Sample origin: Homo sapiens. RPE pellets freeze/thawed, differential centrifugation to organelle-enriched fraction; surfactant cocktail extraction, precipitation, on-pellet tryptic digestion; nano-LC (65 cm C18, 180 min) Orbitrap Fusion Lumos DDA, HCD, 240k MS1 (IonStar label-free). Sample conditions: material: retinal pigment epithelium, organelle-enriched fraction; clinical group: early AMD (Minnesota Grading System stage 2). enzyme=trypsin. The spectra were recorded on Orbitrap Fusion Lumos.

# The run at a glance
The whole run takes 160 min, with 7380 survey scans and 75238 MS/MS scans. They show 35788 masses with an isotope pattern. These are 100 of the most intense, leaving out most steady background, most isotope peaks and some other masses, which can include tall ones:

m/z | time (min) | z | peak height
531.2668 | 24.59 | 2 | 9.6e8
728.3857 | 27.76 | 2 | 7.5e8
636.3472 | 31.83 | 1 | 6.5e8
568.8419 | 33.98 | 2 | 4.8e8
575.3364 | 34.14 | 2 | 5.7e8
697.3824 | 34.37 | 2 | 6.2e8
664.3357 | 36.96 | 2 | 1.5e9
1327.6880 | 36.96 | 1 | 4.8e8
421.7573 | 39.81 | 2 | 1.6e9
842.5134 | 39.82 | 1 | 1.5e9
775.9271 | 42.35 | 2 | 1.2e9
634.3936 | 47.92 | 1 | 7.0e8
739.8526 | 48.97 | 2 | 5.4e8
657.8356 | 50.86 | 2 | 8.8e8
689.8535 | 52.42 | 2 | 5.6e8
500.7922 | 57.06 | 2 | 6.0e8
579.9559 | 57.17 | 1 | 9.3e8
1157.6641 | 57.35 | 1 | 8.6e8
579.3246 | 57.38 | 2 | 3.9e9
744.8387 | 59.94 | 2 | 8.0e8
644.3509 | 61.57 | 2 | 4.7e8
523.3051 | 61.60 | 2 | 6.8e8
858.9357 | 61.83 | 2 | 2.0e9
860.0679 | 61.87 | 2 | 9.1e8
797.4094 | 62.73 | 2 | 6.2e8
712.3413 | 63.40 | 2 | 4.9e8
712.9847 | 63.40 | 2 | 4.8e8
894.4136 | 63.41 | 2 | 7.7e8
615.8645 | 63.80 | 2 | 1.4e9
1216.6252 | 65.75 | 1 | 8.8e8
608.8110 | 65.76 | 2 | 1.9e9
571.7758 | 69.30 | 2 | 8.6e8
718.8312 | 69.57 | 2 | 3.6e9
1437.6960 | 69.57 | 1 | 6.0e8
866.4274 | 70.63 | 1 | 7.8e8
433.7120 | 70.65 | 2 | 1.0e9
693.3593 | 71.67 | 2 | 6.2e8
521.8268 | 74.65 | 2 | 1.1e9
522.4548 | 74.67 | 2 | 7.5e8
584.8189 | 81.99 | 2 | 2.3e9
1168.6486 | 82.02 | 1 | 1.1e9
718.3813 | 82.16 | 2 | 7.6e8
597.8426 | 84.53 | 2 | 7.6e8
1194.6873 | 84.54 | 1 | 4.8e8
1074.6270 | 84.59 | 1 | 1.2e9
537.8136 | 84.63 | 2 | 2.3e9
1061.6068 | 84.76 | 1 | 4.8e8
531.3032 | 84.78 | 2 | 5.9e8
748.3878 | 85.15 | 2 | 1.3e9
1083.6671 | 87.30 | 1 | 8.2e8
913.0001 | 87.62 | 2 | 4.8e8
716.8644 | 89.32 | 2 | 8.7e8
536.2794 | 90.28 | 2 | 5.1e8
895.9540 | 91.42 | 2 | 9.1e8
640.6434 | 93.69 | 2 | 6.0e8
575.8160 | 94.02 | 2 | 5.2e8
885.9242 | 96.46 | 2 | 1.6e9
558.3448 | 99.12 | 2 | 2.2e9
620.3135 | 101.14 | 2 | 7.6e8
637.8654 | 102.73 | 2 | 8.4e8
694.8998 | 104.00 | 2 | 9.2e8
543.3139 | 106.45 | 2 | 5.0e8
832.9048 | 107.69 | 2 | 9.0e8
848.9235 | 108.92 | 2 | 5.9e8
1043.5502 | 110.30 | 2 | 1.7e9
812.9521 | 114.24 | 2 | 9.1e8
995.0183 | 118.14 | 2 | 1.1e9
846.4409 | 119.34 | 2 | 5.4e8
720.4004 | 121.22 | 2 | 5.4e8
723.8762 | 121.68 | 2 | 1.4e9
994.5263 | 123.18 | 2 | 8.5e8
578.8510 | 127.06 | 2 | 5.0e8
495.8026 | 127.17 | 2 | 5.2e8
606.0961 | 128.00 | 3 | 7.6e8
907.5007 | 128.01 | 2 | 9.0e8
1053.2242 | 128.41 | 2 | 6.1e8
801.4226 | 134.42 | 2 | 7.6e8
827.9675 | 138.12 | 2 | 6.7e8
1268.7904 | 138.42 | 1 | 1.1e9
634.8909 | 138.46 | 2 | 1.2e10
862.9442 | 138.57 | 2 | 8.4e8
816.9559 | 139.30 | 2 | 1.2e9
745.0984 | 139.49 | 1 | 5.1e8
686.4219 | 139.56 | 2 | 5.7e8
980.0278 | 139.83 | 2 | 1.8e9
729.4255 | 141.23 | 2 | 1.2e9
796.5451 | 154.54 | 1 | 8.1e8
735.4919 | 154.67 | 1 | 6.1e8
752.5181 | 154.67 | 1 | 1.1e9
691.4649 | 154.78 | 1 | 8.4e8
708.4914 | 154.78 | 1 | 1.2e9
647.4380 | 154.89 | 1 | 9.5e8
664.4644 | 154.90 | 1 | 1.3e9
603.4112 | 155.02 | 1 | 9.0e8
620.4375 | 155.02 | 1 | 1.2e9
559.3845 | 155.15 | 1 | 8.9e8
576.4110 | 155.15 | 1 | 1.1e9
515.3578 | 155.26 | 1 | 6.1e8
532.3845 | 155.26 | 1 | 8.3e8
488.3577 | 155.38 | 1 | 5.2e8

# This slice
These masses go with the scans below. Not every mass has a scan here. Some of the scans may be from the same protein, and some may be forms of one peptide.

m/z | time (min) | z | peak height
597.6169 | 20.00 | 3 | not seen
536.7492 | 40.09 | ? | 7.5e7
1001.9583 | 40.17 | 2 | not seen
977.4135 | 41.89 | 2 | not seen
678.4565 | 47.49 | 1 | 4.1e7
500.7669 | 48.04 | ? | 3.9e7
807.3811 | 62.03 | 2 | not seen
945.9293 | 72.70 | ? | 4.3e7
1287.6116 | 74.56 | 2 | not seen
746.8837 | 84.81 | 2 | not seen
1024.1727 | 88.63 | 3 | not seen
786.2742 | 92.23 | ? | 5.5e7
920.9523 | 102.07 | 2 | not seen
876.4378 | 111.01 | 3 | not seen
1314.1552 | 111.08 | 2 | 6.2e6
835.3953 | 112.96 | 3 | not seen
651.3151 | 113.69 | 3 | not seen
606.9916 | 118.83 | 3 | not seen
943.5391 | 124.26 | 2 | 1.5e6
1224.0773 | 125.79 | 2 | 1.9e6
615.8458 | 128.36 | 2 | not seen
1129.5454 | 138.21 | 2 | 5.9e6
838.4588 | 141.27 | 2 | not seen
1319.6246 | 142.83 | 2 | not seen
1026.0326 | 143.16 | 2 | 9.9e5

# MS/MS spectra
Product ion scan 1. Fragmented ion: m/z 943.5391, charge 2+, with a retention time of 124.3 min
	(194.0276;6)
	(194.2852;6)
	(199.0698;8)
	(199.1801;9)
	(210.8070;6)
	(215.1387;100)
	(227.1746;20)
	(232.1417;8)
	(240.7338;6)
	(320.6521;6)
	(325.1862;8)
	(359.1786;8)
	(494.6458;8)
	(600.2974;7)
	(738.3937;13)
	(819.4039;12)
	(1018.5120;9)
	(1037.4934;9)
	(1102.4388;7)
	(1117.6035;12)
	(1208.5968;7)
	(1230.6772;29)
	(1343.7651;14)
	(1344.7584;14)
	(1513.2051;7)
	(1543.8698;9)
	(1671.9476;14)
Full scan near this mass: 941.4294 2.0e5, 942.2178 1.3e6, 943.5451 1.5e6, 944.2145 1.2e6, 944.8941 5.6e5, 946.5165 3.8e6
Match: ILVQLSPHDNLILSQPV
How sure: 0.90
Not ruled out: none found
Protein: C-myc promoter-binding protein (DENND4A, Q7Z401)
Peak identities: a(2) 199.1801 | y(2) 215.1387 | b(2) 227.1746 | y(3)-18 325.1862 | b(10) 1117.6035 | b(11) 1230.6772 | b(12) 1343.7651 | b(12) 13C 1344.7584 | b(14) 1543.8698 | b(15) 1671.9476

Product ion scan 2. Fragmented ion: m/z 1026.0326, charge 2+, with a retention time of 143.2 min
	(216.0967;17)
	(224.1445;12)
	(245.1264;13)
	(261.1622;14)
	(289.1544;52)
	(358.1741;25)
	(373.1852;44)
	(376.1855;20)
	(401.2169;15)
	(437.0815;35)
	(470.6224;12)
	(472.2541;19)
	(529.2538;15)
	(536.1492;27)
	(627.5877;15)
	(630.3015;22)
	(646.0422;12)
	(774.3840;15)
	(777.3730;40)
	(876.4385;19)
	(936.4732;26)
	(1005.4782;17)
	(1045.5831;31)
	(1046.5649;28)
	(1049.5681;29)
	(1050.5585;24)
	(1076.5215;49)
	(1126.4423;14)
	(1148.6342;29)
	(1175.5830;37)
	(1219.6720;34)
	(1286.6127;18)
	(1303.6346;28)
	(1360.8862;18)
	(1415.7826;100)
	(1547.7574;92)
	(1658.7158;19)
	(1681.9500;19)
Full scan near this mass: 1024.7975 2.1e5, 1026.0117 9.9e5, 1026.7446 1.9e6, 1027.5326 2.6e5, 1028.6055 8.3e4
Match: LFGASC[Carbamidomethyl]PVAVLSSFLTPER
How sure: 0.90
Not ruled out: none found
Protein: Alpha-mannosidase 2C1 (MAN2C1, Q9NTJ4)
Peak identities: GAS internal 216.0967 | b(2) 261.1622 | y(3) 401.2169 | y(8) 936.4732 | y(9) 1049.5681 | y(10) 1148.6342 | y(11) 1219.6720 | y(13) 1415.7826

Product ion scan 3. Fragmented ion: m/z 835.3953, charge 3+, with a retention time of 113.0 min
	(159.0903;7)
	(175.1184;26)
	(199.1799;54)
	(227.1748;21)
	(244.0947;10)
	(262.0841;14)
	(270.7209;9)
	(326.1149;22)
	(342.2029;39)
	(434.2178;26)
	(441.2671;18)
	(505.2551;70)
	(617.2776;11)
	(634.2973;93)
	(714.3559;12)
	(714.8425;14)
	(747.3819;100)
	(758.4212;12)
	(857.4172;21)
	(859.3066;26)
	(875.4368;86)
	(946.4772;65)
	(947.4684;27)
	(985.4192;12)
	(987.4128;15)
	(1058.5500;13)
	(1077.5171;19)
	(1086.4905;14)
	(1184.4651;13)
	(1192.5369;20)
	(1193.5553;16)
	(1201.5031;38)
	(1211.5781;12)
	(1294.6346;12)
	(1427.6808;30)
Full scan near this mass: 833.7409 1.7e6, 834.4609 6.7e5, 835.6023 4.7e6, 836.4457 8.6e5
Match: LLDVKPWDDETDMAQLEAC[Carbamidomethyl]VR
How sure: 0.99
Not ruled out: none found
Protein: Elongation factor 1-delta (EEF1D, P29692)
Peak identities: immonium W 159.0903 | y(1) 175.1184 | a(2) 199.1799 | b(2) 227.1748 | b(3) 342.2029 | y(3) 434.2178 | b(4) 441.2671 | y(4) 505.2551 | y(5)-17 617.2776 | y(5) 634.2973 | y(6) 747.3819 | y(7) 875.4368 | y(8) 946.4772 | y(9) 1077.5171 | y(10) 1192.5369 | b(10) 1211.5781 | b(11)-18 1294.6346 | b(12) 1427.6808

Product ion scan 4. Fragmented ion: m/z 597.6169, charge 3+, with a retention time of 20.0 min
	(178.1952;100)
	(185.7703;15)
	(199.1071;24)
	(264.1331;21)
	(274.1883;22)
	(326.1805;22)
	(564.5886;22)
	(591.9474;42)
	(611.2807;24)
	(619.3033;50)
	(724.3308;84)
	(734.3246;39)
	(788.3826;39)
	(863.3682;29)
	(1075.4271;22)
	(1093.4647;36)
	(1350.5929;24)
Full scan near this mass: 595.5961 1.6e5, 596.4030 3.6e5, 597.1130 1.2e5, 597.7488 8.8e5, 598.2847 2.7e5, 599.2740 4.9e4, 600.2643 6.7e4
Match: NTKPEKTEEDSEEVR
How sure: 0.99
Not ruled out: none found
Protein: Hsp90 co-chaperone Cdc37 (CDC37, Q16543)
Peak identities: y(2) 274.1883 | b(3)-18 326.1805 | p-17^3 591.9474 | y(10)^2 611.2807 | y(5) 619.3033 | y(12)^2 724.3308 | y(6) 734.3246 | y(13)^2 788.3826 | y(7) 863.3682 | y(9) 1093.4647 | y(11) 1350.5929

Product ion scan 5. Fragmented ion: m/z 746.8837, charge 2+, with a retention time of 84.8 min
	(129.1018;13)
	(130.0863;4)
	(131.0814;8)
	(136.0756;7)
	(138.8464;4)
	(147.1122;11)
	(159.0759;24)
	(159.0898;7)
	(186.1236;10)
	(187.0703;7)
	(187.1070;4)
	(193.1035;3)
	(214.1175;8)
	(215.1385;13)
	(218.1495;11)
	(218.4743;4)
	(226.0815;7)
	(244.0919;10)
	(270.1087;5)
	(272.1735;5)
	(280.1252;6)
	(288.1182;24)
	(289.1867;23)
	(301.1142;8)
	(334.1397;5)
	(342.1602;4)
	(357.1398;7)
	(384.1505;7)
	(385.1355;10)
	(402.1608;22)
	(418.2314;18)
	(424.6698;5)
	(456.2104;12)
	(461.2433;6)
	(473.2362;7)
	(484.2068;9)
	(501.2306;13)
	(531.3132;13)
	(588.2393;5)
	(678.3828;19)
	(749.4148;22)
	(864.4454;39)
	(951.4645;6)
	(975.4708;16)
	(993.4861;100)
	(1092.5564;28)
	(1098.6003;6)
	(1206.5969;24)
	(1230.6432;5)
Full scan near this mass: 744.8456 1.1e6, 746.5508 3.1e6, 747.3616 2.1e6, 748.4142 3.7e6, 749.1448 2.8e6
Match: SVAENKGLFEEAAK
How sure: 0.99
Not ruled out: none found
Protein: Nuclear pore complex protein Nup93 (NUP93, Q8N1F7)
Peak identities: y(1)-18 129.1018 | y(1)-17 130.0863 | y(1) 147.1122 | b(2) 187.1070 | y(2) 218.1495 | y(3) 289.1867 | y(4) 418.2314 | a(5) 473.2362 | b(5)-17 484.2068 | b(5) 501.2306 | y(8) 864.4454

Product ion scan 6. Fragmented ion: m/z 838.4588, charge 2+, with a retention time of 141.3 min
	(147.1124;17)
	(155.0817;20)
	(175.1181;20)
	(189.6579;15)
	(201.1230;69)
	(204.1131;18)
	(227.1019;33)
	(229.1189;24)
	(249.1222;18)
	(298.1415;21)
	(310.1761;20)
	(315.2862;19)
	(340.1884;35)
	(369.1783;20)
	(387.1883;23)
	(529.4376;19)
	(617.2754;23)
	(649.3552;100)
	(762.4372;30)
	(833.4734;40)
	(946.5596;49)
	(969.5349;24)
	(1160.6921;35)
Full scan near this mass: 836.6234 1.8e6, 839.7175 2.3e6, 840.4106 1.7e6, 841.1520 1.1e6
Match: DISAETLLALPELYK
How sure: 0.99
Not ruled out: none found
Protein: Phospholipid-transporting ATPase VB (ATP10B, O94823)
Peak identities: y(1) 147.1124 | a(2) 201.1230 | PE internal 227.1019 | b(2) 229.1189 | b(3)-18 298.1415 | y(2) 310.1761 | LPE internal 340.1884 | b(4)-18 369.1783 | b(4) 387.1883 | b(6) 617.2754 | y(5) 649.3552 | y(6) 762.4372 | y(7) 833.4734 | y(8) 946.5596 | y(10) 1160.6921

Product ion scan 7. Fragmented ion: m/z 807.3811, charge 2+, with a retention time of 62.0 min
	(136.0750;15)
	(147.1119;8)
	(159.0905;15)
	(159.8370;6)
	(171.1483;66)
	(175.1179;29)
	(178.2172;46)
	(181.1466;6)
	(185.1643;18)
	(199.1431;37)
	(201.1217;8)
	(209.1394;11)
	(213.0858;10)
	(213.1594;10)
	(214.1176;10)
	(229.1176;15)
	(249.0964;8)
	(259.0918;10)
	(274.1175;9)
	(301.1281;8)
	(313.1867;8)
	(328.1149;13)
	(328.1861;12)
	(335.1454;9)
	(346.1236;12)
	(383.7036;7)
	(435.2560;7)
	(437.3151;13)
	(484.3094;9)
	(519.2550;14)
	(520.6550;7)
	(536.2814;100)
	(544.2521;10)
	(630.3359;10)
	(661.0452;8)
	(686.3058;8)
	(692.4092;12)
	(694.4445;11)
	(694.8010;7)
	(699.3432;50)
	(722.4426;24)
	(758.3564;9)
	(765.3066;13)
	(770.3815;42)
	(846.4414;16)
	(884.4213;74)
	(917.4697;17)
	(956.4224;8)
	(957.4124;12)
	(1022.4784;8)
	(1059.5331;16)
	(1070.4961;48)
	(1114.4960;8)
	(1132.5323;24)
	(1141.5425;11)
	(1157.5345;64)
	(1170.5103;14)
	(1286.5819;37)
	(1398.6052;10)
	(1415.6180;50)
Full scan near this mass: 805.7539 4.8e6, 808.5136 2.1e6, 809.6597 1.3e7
Match: VVEESWNAYPYTR
How sure: 0.99
Not ruled out: none found
Protein: Membrane-associated phosphatidylinositol transfer protein 2 (PITPNM2, Q9BZ72)
Peak identities: immonium Y 136.0750 | immonium W 159.0905 | a(2) 171.1483 | y(1) 175.1179 | b(2) 199.1431 | VE-28 internal 201.1217 | VE internal 229.1176 | EE internal 259.0918 | SW internal 274.1175 | WN internal 301.1281 | EES-18 internal 328.1149 | b(3) 328.1861 | EES internal 346.1236 | y(4)-17 519.2550 | y(4) 536.2814 | y(5) 699.3432 | y(6) 770.3815 | y(7) 884.4213 | y(8) 1070.4961 | y(9) 1157.5345 | y(10) 1286.5819 | y(11)-17 1398.6052 | y(11) 1415.6180

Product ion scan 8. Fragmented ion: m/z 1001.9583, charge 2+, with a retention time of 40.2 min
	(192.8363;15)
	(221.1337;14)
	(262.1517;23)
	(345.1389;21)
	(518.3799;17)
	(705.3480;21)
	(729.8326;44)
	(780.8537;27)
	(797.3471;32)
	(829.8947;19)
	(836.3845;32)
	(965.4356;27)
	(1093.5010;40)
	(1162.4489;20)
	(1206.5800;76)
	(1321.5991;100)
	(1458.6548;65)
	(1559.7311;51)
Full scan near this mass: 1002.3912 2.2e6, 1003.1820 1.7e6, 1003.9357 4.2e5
Match: GTADVTHDLQEMK[Carbamidomethyl]EESR
How sure: 0.50
Not ruled out: GTADVTHDLQEMKEE[Carbamidomethyl]SR - 0.10; GTADVTHDLQEMKE[Carbamidomethyl]ESR - 0.10
Protein: Solute carrier family 2, facilitated glucose transporter member 1 (SLC2A1, P11166), if the peptide is right
Peak identities (first sequence): y(2) 262.1517 | b(4) 345.1389 | y(5) 705.3480 | y(11)^2 729.8326 | b(8) 797.3471 | y(13)^2 829.8947 | y(6) 836.3845 | y(7) 965.4356 | y(8) 1093.5010 | y(9) 1206.5800 | y(10) 1321.5991 | y(11) 1458.6548 | y(12) 1559.7311

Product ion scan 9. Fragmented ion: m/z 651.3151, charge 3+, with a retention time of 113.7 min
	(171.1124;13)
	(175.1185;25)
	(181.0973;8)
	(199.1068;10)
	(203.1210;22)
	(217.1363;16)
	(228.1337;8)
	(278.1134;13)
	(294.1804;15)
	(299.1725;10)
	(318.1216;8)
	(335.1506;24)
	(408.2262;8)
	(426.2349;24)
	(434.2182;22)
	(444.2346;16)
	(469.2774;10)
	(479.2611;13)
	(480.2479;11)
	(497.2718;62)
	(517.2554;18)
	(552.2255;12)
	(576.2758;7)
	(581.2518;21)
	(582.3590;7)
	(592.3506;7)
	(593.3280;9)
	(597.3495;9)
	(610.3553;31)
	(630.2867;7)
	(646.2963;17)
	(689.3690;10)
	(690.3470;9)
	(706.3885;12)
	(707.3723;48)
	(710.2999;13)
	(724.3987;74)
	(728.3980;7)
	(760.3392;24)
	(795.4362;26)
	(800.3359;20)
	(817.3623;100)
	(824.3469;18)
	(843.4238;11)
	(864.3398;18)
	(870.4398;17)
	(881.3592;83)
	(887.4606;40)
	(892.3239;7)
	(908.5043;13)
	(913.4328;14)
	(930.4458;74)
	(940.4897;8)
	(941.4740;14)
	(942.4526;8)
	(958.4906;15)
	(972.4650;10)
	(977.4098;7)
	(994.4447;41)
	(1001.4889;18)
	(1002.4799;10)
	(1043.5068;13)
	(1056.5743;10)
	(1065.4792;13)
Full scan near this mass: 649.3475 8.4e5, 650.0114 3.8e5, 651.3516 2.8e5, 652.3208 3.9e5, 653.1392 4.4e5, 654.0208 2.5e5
Match: PTINAINYALGNEM[Oxidation]VC[Carbamidomethyl]R
How sure: 0.99
Not ruled out: none found
Protein: RPE-retinal G protein-coupled receptor (RGR, P47804)
Peak identities: a(2) 171.1124 | y(1) 175.1185 | b(2)-18 181.0973 | b(2) 199.1068 | IN internal 228.1337 | NY internal 278.1134 | b(3)-18 294.1804 | INA internal 299.1725 | y(2)-17 318.1216 | y(2) 335.1506 | b(4)-18 408.2262 | b(4) 426.2349 | y(3) 434.2182 | a(5) 469.2774 | b(5)-18 479.2611 | b(5)-17 480.2479 | b(5) 497.2718 | y(4)-64 517.2554 | y(4) 581.2518 | a(6) 582.3590 | b(6)-18 592.3506 | b(6)-17 593.3280 | b(6) 610.3553 | y(5)-64 646.2963 | b(7)-18 706.3885 | b(7)-17 707.3723 | y(5) 710.2999 | b(7) 724.3987 | y(6)-64 760.3392 | y(7)-64 817.3623 | y(6) 824.3469 | y(7)-17 864.3398 | b(8)-17 870.4398 | y(7) 881.3592 | b(8) 887.4606 | y(8)-64 930.4458 | b(9)-18 940.4897 | b(9)-17 941.4740 | b(9) 958.4906 | y(8)-17 977.4098 | y(8) 994.4447 | y(9)-64 1001.4889 | y(9) 1065.4792

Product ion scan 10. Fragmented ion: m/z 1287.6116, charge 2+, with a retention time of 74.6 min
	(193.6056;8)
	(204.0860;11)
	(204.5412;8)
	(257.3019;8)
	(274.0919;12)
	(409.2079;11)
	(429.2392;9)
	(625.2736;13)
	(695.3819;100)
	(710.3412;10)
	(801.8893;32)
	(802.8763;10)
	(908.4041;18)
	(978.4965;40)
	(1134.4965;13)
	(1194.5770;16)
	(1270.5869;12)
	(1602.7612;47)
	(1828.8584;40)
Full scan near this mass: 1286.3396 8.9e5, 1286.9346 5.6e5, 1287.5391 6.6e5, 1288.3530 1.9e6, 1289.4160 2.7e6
Match: SLLDTSEPEPPVDSEPGEPPPASAR
How sure: 0.90
Not ruled out: none found
Protein: RNA-binding protein FXR2 (FXR2, P51116)
Peak identities: PPVD internal 409.2079 | b(4) 429.2392 | y(7) 695.3819 | y(16)^2 801.8893 | y(10) 978.4965 | y(12) 1194.5770 | y(16) 1602.7612 | y(18) 1828.8584

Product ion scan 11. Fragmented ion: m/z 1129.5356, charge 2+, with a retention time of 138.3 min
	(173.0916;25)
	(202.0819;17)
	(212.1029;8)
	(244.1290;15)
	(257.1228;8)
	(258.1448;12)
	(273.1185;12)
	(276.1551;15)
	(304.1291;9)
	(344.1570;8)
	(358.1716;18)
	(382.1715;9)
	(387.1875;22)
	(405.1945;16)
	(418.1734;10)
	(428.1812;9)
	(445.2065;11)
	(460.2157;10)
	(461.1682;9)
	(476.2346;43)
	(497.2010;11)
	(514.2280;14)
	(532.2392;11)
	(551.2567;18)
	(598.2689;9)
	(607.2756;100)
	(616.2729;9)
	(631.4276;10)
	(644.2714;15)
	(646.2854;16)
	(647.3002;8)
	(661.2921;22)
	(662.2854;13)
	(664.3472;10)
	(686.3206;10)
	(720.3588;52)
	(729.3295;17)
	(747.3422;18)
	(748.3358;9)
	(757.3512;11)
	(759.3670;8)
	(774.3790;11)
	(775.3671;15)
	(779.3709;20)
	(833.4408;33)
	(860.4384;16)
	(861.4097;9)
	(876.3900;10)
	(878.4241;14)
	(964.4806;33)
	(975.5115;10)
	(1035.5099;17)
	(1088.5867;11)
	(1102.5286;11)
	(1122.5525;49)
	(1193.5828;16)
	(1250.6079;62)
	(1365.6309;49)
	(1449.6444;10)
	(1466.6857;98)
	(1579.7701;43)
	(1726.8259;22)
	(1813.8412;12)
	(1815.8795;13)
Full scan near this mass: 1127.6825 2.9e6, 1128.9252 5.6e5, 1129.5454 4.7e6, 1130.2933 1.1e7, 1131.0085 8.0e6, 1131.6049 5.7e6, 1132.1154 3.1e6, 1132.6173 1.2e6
Match: TAANSSFLTDGASAMLIMAEEK
How sure: 0.99
Not ruled out: none found
Protein: Trifunctional enzyme subunit beta, mitochondrial (HADHB, P55084)
Peak identities: b(2) 173.0916 | NS internal 202.0819 | b(3) 244.1290 | AAN internal 257.1228 | y(2)-18 258.1448 | ANS internal 273.1185 | y(2) 276.1551 | AANS internal 344.1570 | b(4) 358.1716 | y(3)-18 387.1875 | y(3) 405.1945 | b(5)-17 428.1812 | b(5) 445.2065 | MAEE internal 461.1682 | y(4) 476.2346 | b(6)-18 514.2280 | b(6) 532.2392 | y(5) 607.2756 | b(7)-18 661.2921 | b(7)-17 662.2854 | y(6) 720.3588 | b(8)-18 774.3790 | b(8)-17 775.3671 | y(7) 833.4408 | y(8) 964.4806 | y(9) 1035.5099 | y(10) 1122.5525 | y(11) 1193.5828 | y(12) 1250.6079 | y(13) 1365.6309 | y(14)-17 1449.6444 | y(14) 1466.6857 | y(15) 1579.7701 | y(16) 1726.8259

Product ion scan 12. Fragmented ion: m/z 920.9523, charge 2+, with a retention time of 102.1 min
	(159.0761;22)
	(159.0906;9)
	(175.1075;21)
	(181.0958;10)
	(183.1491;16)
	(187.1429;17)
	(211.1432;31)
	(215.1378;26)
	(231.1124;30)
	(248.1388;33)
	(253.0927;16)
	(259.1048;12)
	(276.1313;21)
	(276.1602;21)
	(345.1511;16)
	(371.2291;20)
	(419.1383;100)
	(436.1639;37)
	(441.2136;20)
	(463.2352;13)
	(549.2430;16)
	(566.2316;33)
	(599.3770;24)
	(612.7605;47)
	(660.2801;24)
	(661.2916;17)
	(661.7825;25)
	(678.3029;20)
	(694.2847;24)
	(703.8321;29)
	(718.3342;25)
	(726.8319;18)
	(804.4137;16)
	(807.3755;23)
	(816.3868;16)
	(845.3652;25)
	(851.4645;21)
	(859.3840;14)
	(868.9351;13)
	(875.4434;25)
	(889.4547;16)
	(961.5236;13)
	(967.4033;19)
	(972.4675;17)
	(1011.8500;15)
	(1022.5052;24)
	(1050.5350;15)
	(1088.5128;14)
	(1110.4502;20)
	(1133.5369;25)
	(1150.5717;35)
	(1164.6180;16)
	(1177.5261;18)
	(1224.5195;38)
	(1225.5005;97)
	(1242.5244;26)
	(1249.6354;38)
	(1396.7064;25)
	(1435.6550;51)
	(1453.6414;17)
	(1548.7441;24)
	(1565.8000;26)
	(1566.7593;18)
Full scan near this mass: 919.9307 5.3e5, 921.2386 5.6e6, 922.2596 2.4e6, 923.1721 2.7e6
Match: QFC[Carbamidomethyl]LQNAQHDPLLTGV
How sure: 0.99
Not ruled out: none found
Protein: Guanine nucleotide-binding protein G(I)/G(S)/G(O) subunit gamma-5B (GNG5B, A0A804HLA8) (or a close relative)
Peak identities: TG internal 159.0761 | y(2) 175.1075 | PL-28 internal 183.1491 | LT-28 internal 187.1429 | PL internal 211.1432 | LT internal 215.1378 | a(2) 248.1388 | HD internal 253.0927 | b(2)-17 259.1048 | b(2) 276.1313 | y(3) 276.1602 | y(4)-18 371.2291 | b(3)-17 419.1383 | b(3) 436.1639 | b(4) 549.2430 | y(6) 599.3770 | b(10)-18^2 612.7605 | b(5)-17 660.2801 | b(11)-18^2 661.2916 | b(11)-17^2 661.7825 | b(12)-17^2 718.3342 | b(12)^2 726.8319 | b(7)-17 845.3652 | y(8) 851.4645 | y(9)-18 961.5236 | y(11) 1164.6180 | b(10)-18 1224.5195 | b(10)-17 1225.5005 | b(10) 1242.5244 | b(12)-17 1435.6550 | b(13)-17 1548.7441 | y(14) 1565.8000

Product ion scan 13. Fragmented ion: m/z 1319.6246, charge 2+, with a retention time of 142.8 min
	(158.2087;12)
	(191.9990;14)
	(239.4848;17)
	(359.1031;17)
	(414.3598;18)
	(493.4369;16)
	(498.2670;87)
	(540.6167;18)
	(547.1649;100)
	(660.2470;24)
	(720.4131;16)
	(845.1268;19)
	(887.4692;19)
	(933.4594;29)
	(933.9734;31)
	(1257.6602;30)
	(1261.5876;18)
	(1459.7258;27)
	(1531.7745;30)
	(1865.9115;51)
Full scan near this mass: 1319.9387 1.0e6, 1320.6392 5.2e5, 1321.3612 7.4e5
Match: C[Carbamidomethyl]Q[Ammonia-loss]SMGLLPTHASDWLAFIEPPER
How sure: 0.40
Not ruled out: none found
Protein: ER membrane protein complex subunit 4 (EMC4, Q5J8M3), if the peptide is right
Peak identities: b(3) 359.1031 | y(4) 498.2670 | b(5) 547.1649 | b(6) 660.2470 | y(7) 887.4692 | y(16)^2 933.4594 | y(10) 1257.6602 | y(12) 1459.7258 | y(16) 1865.9115

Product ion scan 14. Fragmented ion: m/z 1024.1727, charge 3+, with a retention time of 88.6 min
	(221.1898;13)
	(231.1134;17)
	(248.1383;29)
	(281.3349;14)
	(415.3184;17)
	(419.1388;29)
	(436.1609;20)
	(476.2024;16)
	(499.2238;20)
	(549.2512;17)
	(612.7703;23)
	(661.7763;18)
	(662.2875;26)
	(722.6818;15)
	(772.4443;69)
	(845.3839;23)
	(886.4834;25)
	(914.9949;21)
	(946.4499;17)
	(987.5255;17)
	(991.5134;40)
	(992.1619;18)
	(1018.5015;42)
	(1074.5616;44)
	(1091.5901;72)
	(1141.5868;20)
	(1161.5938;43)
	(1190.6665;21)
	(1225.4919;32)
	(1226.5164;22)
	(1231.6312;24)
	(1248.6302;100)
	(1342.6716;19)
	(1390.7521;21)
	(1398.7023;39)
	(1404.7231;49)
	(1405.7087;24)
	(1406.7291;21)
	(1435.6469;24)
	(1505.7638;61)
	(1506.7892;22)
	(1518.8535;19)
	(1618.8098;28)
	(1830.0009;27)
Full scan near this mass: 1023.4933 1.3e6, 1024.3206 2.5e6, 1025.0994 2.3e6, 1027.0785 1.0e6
Compared with scan 12, the neutral mass is about 1229.61 Da heavier. The peaks in common include scan 12's b(3) and b(4). Moved by the same mass: that scan's y(2) to 1404.7231 (y(13) here), y(3) to 1505.7638 (y(14) here).
Match: QFC[Carbamidomethyl]LQNAQHDPLLTGVSSSTNPFRPQK
How sure: 0.90
Not ruled out: none found
Protein: Guanine nucleotide-binding protein G(I)/G(S)/G(O) subunit gamma-5B (GNG5B, A0A804HLA8) (or a close relative)
Peak identities: a(2) 248.1383 | b(3)-17 419.1388 | b(3) 436.1609 | b(4) 549.2512 | b(10)-18^2 612.7703 | b(11)-17^2 661.7763 | y(6) 772.4443 | y(7) 886.4834 | y(17)^2 914.9949 | b(17)-18^2 946.4499 | y(8) 987.5255 | p-17^3 1018.5015 | y(9) 1074.5616 | y(10) 1161.5938 | b(10)-17 1225.4919 | y(11) 1248.6302 | y(13) 1404.7231 | b(12)-17 1435.6469 | y(14) 1505.7638

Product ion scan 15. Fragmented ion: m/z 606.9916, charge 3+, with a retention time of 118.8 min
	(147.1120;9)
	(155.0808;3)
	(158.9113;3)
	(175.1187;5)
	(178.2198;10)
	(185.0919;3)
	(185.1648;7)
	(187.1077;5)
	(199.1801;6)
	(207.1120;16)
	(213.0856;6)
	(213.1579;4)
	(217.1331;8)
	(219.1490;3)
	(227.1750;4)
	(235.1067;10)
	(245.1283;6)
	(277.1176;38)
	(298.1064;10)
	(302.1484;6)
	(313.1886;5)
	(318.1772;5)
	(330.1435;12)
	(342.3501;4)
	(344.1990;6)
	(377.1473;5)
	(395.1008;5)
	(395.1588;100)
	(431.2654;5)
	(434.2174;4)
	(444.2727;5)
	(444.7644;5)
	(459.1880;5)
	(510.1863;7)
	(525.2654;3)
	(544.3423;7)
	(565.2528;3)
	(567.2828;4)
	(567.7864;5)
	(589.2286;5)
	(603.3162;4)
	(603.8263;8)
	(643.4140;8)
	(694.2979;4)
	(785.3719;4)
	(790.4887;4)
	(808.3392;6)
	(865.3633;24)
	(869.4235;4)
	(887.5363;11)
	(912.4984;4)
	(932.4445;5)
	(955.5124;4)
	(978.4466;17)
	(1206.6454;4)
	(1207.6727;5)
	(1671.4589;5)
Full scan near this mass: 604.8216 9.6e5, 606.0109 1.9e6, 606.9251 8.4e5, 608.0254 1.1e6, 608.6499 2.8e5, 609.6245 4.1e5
Match: DVKEPESFPFVILGNK
How sure: 0.90
Not ruled out: none found
Protein: Ras-related protein Rab-9A (RAB9A, P51151)
Peak identities: y(1) 147.1120 | a(2) 187.1077 | y(3) 318.1772 | y(4) 431.2654 | y(8)^2 444.2727 | y(5) 544.3423 | y(6) 643.4140 | b(7) 785.3719 | y(7) 790.4887 | y(8) 887.5363 | b(8) 932.4445

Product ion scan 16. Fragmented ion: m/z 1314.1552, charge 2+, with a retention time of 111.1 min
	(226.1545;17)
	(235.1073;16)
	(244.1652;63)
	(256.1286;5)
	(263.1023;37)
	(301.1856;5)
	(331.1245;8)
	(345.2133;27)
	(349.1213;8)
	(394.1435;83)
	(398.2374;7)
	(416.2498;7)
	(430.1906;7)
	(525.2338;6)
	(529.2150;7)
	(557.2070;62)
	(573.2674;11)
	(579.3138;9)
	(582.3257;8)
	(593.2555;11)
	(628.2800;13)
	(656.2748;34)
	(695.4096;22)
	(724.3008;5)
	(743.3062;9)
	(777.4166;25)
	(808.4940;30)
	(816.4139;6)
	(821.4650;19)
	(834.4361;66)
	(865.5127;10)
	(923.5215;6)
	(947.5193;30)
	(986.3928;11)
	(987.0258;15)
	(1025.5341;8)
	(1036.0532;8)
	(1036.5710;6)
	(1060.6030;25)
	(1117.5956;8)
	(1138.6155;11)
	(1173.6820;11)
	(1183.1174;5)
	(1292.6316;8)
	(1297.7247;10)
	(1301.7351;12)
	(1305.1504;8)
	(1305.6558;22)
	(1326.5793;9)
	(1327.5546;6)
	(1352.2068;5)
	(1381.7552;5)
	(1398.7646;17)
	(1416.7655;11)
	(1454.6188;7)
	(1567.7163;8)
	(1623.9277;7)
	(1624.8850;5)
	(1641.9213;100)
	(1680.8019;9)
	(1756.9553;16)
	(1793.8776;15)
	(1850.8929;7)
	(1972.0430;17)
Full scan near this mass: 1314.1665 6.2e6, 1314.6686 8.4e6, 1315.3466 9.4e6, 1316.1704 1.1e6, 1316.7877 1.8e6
Match: DFMYVSQDPKDQLLLGPTYATPK
How sure: 0.99
Not ruled out: none found
Protein: Trifunctional enzyme subunit beta, mitochondrial (HADHB, P55084)
Peak identities: y(2)-18 226.1545 | a(2) 235.1073 | y(2) 244.1652 | GPT internal 256.1286 | b(2) 263.1023 | SQD internal 331.1245 | y(3) 345.2133 | b(3) 394.1435 | y(4)-18 398.2374 | y(4) 416.2498 | VSQD internal 430.1906 | a(4) 529.2150 | b(4) 557.2070 | y(5) 579.3138 | PKDQL internal 582.3257 | a(5) 628.2800 | b(5) 656.2748 | PKDQLL internal 695.4096 | b(6) 743.3062 | y(7) 777.4166 | y(15)^2 821.4650 | y(8) 834.4361 | y(9) 947.5193 | b(8) 986.3928 | y(19)^2 1036.0532 | y(10) 1060.6030 | y(20)^2 1117.5956 | y(11) 1173.6820 | y(21)^2 1183.1174 | y(12) 1301.7351 | p-18^2 1305.1504 | p-17^2 1305.6558 | b(11) 1326.5793 | y(13)-18 1398.7646 | y(13) 1416.7655 | b(12) 1454.6188 | b(13) 1567.7163 | y(15)-18 1623.9277 | y(15)-17 1624.8850 | y(15) 1641.9213 | b(14) 1680.8019 | y(16) 1756.9553 | b(15) 1793.8776 | b(16) 1850.8929 | y(18) 1972.0430

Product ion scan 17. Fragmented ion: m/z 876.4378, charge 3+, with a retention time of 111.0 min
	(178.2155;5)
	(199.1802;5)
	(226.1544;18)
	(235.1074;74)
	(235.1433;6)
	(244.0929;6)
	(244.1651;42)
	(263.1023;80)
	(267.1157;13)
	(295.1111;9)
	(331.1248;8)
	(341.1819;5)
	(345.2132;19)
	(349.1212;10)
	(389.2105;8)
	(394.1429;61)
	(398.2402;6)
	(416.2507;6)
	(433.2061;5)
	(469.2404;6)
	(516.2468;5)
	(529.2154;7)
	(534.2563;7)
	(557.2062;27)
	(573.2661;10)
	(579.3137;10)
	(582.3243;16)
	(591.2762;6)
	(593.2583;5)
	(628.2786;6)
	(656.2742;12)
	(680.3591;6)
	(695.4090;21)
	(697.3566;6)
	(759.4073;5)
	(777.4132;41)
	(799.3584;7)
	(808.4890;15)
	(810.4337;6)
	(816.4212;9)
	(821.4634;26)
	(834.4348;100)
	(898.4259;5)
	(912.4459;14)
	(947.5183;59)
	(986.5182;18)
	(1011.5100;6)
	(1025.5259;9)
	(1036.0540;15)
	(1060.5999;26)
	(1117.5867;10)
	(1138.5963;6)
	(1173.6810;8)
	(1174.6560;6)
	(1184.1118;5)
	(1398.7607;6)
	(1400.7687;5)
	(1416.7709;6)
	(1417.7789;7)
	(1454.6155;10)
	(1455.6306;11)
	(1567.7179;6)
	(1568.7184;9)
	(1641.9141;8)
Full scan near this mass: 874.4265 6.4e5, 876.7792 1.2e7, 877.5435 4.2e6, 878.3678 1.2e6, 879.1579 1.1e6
The same neutral mass as scan 16, at another charge and at about the same time. The peaks in common include scan 16's y(9), y(10), y(11), y(13), y(15), y(15)^2, y(19)^2 and y(20)^2.
Match: DFMYVSQDPKDQLLLGPTYATPK
How sure: 0.99
Not ruled out: none found
Protein: Trifunctional enzyme subunit beta, mitochondrial (HADHB, P55084)
Peak identities: y(2)-18 226.1544 | a(2) 235.1074 | QD internal 244.0929 | y(2) 244.1651 | b(2) 263.1023 | MY-28 internal 267.1157 | MY internal 295.1111 | SQD internal 331.1248 | DPK internal 341.1819 | y(3) 345.2132 | y(7)^2 389.2105 | b(3) 394.1429 | y(4)-18 398.2402 | y(4) 416.2507 | PTYA internal 433.2061 | QDPK internal 469.2404 | PTYAT internal 534.2563 | b(4) 557.2062 | y(5) 579.3137 | PKDQL internal 582.3243 | a(5) 628.2786 | b(5) 656.2742 | y(6) 680.3591 | PKDQLL internal 695.4090 | y(7)-18 759.4073 | y(7) 777.4132 | y(8)-18 816.4212 | y(15)^2 821.4634 | y(8) 834.4348 | y(9) 947.5183 | y(18)^2 986.5182 | y(19)^2 1036.0540 | y(10) 1060.5999 | y(20)^2 1117.5867 | y(11) 1173.6810 | y(13)-18 1398.7607 | y(13) 1416.7709 | y(13) 13C 1417.7789 | b(12) 1454.6155 | b(12) 13C 1455.6306 | b(13) 1567.7179 | b(13) 13C 1568.7184 | y(15) 1641.9141

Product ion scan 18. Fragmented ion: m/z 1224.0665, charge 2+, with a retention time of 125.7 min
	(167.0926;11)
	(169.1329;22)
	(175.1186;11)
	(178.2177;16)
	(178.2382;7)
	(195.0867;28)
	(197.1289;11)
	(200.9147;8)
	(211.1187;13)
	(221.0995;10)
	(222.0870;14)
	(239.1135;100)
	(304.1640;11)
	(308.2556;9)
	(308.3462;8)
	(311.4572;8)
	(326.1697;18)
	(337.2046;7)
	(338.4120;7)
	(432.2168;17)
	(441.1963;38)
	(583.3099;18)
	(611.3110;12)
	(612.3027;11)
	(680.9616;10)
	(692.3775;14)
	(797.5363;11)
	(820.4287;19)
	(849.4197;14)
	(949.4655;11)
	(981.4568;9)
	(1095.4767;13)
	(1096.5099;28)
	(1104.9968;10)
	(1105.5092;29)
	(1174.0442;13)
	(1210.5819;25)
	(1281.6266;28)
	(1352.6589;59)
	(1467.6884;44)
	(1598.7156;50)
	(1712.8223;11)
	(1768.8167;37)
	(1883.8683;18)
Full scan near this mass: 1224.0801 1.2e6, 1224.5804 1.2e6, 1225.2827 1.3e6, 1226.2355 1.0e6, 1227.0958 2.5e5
Match: THPVEDGIMDAANFEQFLQER
How sure: 0.99
Not ruled out: none found
Protein: Large ribosomal subunit protein eL22 (RPL22, P35268)
Peak identities: PV-28 internal 169.1329 | y(1) 175.1186 | PV internal 197.1289 | a(2) 211.1187 | b(2)-18 221.0995 | b(2) 239.1135 | y(2) 304.1640 | PVE internal 326.1697 | y(3) 432.2168 | PVED internal 441.1963 | y(5) 692.3775 | y(6) 820.4287 | b(8) 849.4197 | y(7) 949.4655 | b(10) 1095.4767 | y(19)-17^2 1096.5099 | y(19)^2 1104.9968 | y(9) 1210.5819 | y(10) 1281.6266 | y(11) 1352.6589 | y(12) 1467.6884 | y(13) 1598.7156 | y(15) 1768.8167 | y(16) 1883.8683

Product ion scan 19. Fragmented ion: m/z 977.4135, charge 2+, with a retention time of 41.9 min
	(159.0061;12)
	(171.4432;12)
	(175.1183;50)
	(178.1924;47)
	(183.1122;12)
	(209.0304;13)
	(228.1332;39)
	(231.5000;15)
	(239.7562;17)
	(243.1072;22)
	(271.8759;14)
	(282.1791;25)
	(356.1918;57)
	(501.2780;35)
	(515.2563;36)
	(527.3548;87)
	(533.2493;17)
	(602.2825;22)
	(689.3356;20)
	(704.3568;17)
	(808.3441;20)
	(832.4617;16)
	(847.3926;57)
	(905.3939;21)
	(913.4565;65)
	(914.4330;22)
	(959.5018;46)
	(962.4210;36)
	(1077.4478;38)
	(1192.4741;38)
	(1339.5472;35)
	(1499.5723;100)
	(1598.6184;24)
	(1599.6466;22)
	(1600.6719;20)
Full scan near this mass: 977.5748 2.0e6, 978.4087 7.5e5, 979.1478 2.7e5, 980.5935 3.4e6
Match: LNQVC[Carbamidomethyl]FDDDGTSSPQDR
How sure: 0.99
Not ruled out: none found
Protein: Nuclear pore complex protein Nup93 (NUP93, Q8N1F7)
Peak identities: y(1) 175.1183 | b(2) 228.1332 | NQ internal 243.1072 | b(3) 356.1918 | y(4) 515.2563 | y(5) 602.2825 | y(8) 847.3926 | y(9) 962.4210 | y(10) 1077.4478 | y(11) 1192.4741 | y(12) 1339.5472 | y(13) 1499.5723 | y(14) 1598.6184

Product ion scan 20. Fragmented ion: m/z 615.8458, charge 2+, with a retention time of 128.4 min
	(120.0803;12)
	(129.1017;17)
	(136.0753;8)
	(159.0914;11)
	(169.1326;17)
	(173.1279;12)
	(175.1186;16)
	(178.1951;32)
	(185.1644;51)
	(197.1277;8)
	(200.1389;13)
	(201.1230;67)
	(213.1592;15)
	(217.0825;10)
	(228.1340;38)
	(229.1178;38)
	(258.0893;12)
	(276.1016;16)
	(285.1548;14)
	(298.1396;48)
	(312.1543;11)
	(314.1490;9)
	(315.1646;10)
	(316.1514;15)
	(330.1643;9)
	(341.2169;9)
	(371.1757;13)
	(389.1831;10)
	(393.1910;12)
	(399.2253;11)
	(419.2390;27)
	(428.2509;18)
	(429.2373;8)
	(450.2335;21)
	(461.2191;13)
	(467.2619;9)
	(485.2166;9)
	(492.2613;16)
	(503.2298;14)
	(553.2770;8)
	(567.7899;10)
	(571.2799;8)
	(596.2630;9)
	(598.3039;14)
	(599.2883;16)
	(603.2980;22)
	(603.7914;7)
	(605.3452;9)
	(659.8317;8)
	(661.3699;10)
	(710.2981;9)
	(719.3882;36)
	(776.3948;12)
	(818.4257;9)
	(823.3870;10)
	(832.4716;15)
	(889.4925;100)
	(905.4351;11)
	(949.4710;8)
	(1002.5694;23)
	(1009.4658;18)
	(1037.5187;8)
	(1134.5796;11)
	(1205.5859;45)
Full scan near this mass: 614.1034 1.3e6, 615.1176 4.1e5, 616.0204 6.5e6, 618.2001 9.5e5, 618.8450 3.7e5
Match: DLIGLNLVMSR
How sure: 0.99
Not ruled out: none found
Protein: BOS complex subunit TMEM147 (TMEM147, Q9BVK8)
Peak identities: y(1) 175.1186 | a(2) 201.1230 | b(2) 229.1178 | GLN internal 285.1548 | LNL internal 341.2169 | y(3) 393.1910 | b(4) 399.2253 | y(4) 492.2613 | y(5) 605.3452 | y(6) 719.3882 | y(7) 832.4716 | y(8) 889.4925 | y(9) 1002.5694

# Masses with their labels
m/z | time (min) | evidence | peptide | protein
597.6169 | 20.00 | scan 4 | NTKPEKTEEDSEEVR | CDC37
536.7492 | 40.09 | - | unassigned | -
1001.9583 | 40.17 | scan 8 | GTADVTHDLQEMK[Carbamidomethyl]EESR (uncertain) | SLC2A1, if the peptide is right
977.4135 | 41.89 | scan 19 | LNQVC[Carbamidomethyl]FDDDGTSSPQDR | NUP93
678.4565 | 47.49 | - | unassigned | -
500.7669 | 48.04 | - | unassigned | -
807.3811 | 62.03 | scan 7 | VVEESWNAYPYTR | PITPNM2
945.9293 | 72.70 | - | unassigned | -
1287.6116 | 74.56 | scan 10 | SLLDTSEPEPPVDSEPGEPPPASAR | FXR2
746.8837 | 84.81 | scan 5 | SVAENKGLFEEAAK | NUP93
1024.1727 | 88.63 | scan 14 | QFC[Carbamidomethyl]LQNAQHDPLLTGVSSSTNPFRPQK | GNG5B (or a close relative)
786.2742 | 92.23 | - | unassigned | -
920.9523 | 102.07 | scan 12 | QFC[Carbamidomethyl]LQNAQHDPLLTGV | GNG5B (or a close relative)
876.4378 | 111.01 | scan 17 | DFMYVSQDPKDQLLLGPTYATPK | HADHB
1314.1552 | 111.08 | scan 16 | DFMYVSQDPKDQLLLGPTYATPK | HADHB
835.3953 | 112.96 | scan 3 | LLDVKPWDDETDMAQLEAC[Carbamidomethyl]VR | EEF1D
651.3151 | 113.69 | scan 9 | PTINAINYALGNEM[Oxidation]VC[Carbamidomethyl]R | RGR
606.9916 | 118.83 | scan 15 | DVKEPESFPFVILGNK | RAB9A
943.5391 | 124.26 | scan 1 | ILVQLSPHDNLILSQPV | DENND4A
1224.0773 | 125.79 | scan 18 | THPVEDGIMDAANFEQFLQER | RPL22
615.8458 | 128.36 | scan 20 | DLIGLNLVMSR | TMEM147
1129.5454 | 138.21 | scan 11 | TAANSSFLTDGASAMLIMAEEK | HADHB
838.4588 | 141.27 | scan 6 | DISAETLLALPELYK | ATP10B
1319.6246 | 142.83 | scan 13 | C[Carbamidomethyl]Q[Ammonia-loss]SMGLLPTHASDWLAFIEPPER (only a guess) | EMC4, if the peptide is right
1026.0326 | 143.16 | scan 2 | LFGASC[Carbamidomethyl]PVAVLSSFLTPER | MAN2C1

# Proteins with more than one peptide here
- Scans 5 and 19: 2 peptides of Nuclear pore complex protein Nup93 (NUP93, Q8N1F7). These scans cover residues 418-434 and 614-627 of its 819 residues.
- Scans 11, 16 and 17: 2 peptides of Trifunctional enzyme subunit beta, mitochondrial (HADHB, P55084). These scans cover residues 304-325 and 339-361 of its 474 residues.
- Scans 12 and 14: 2 peptides of Guanine nucleotide-binding protein G(I)/G(S)/G(O) subunit gamma-5B (GNG5B, A0A804HLA8). These scans cover residues 37-63 of its 68 residues. Each could also come from a close relative.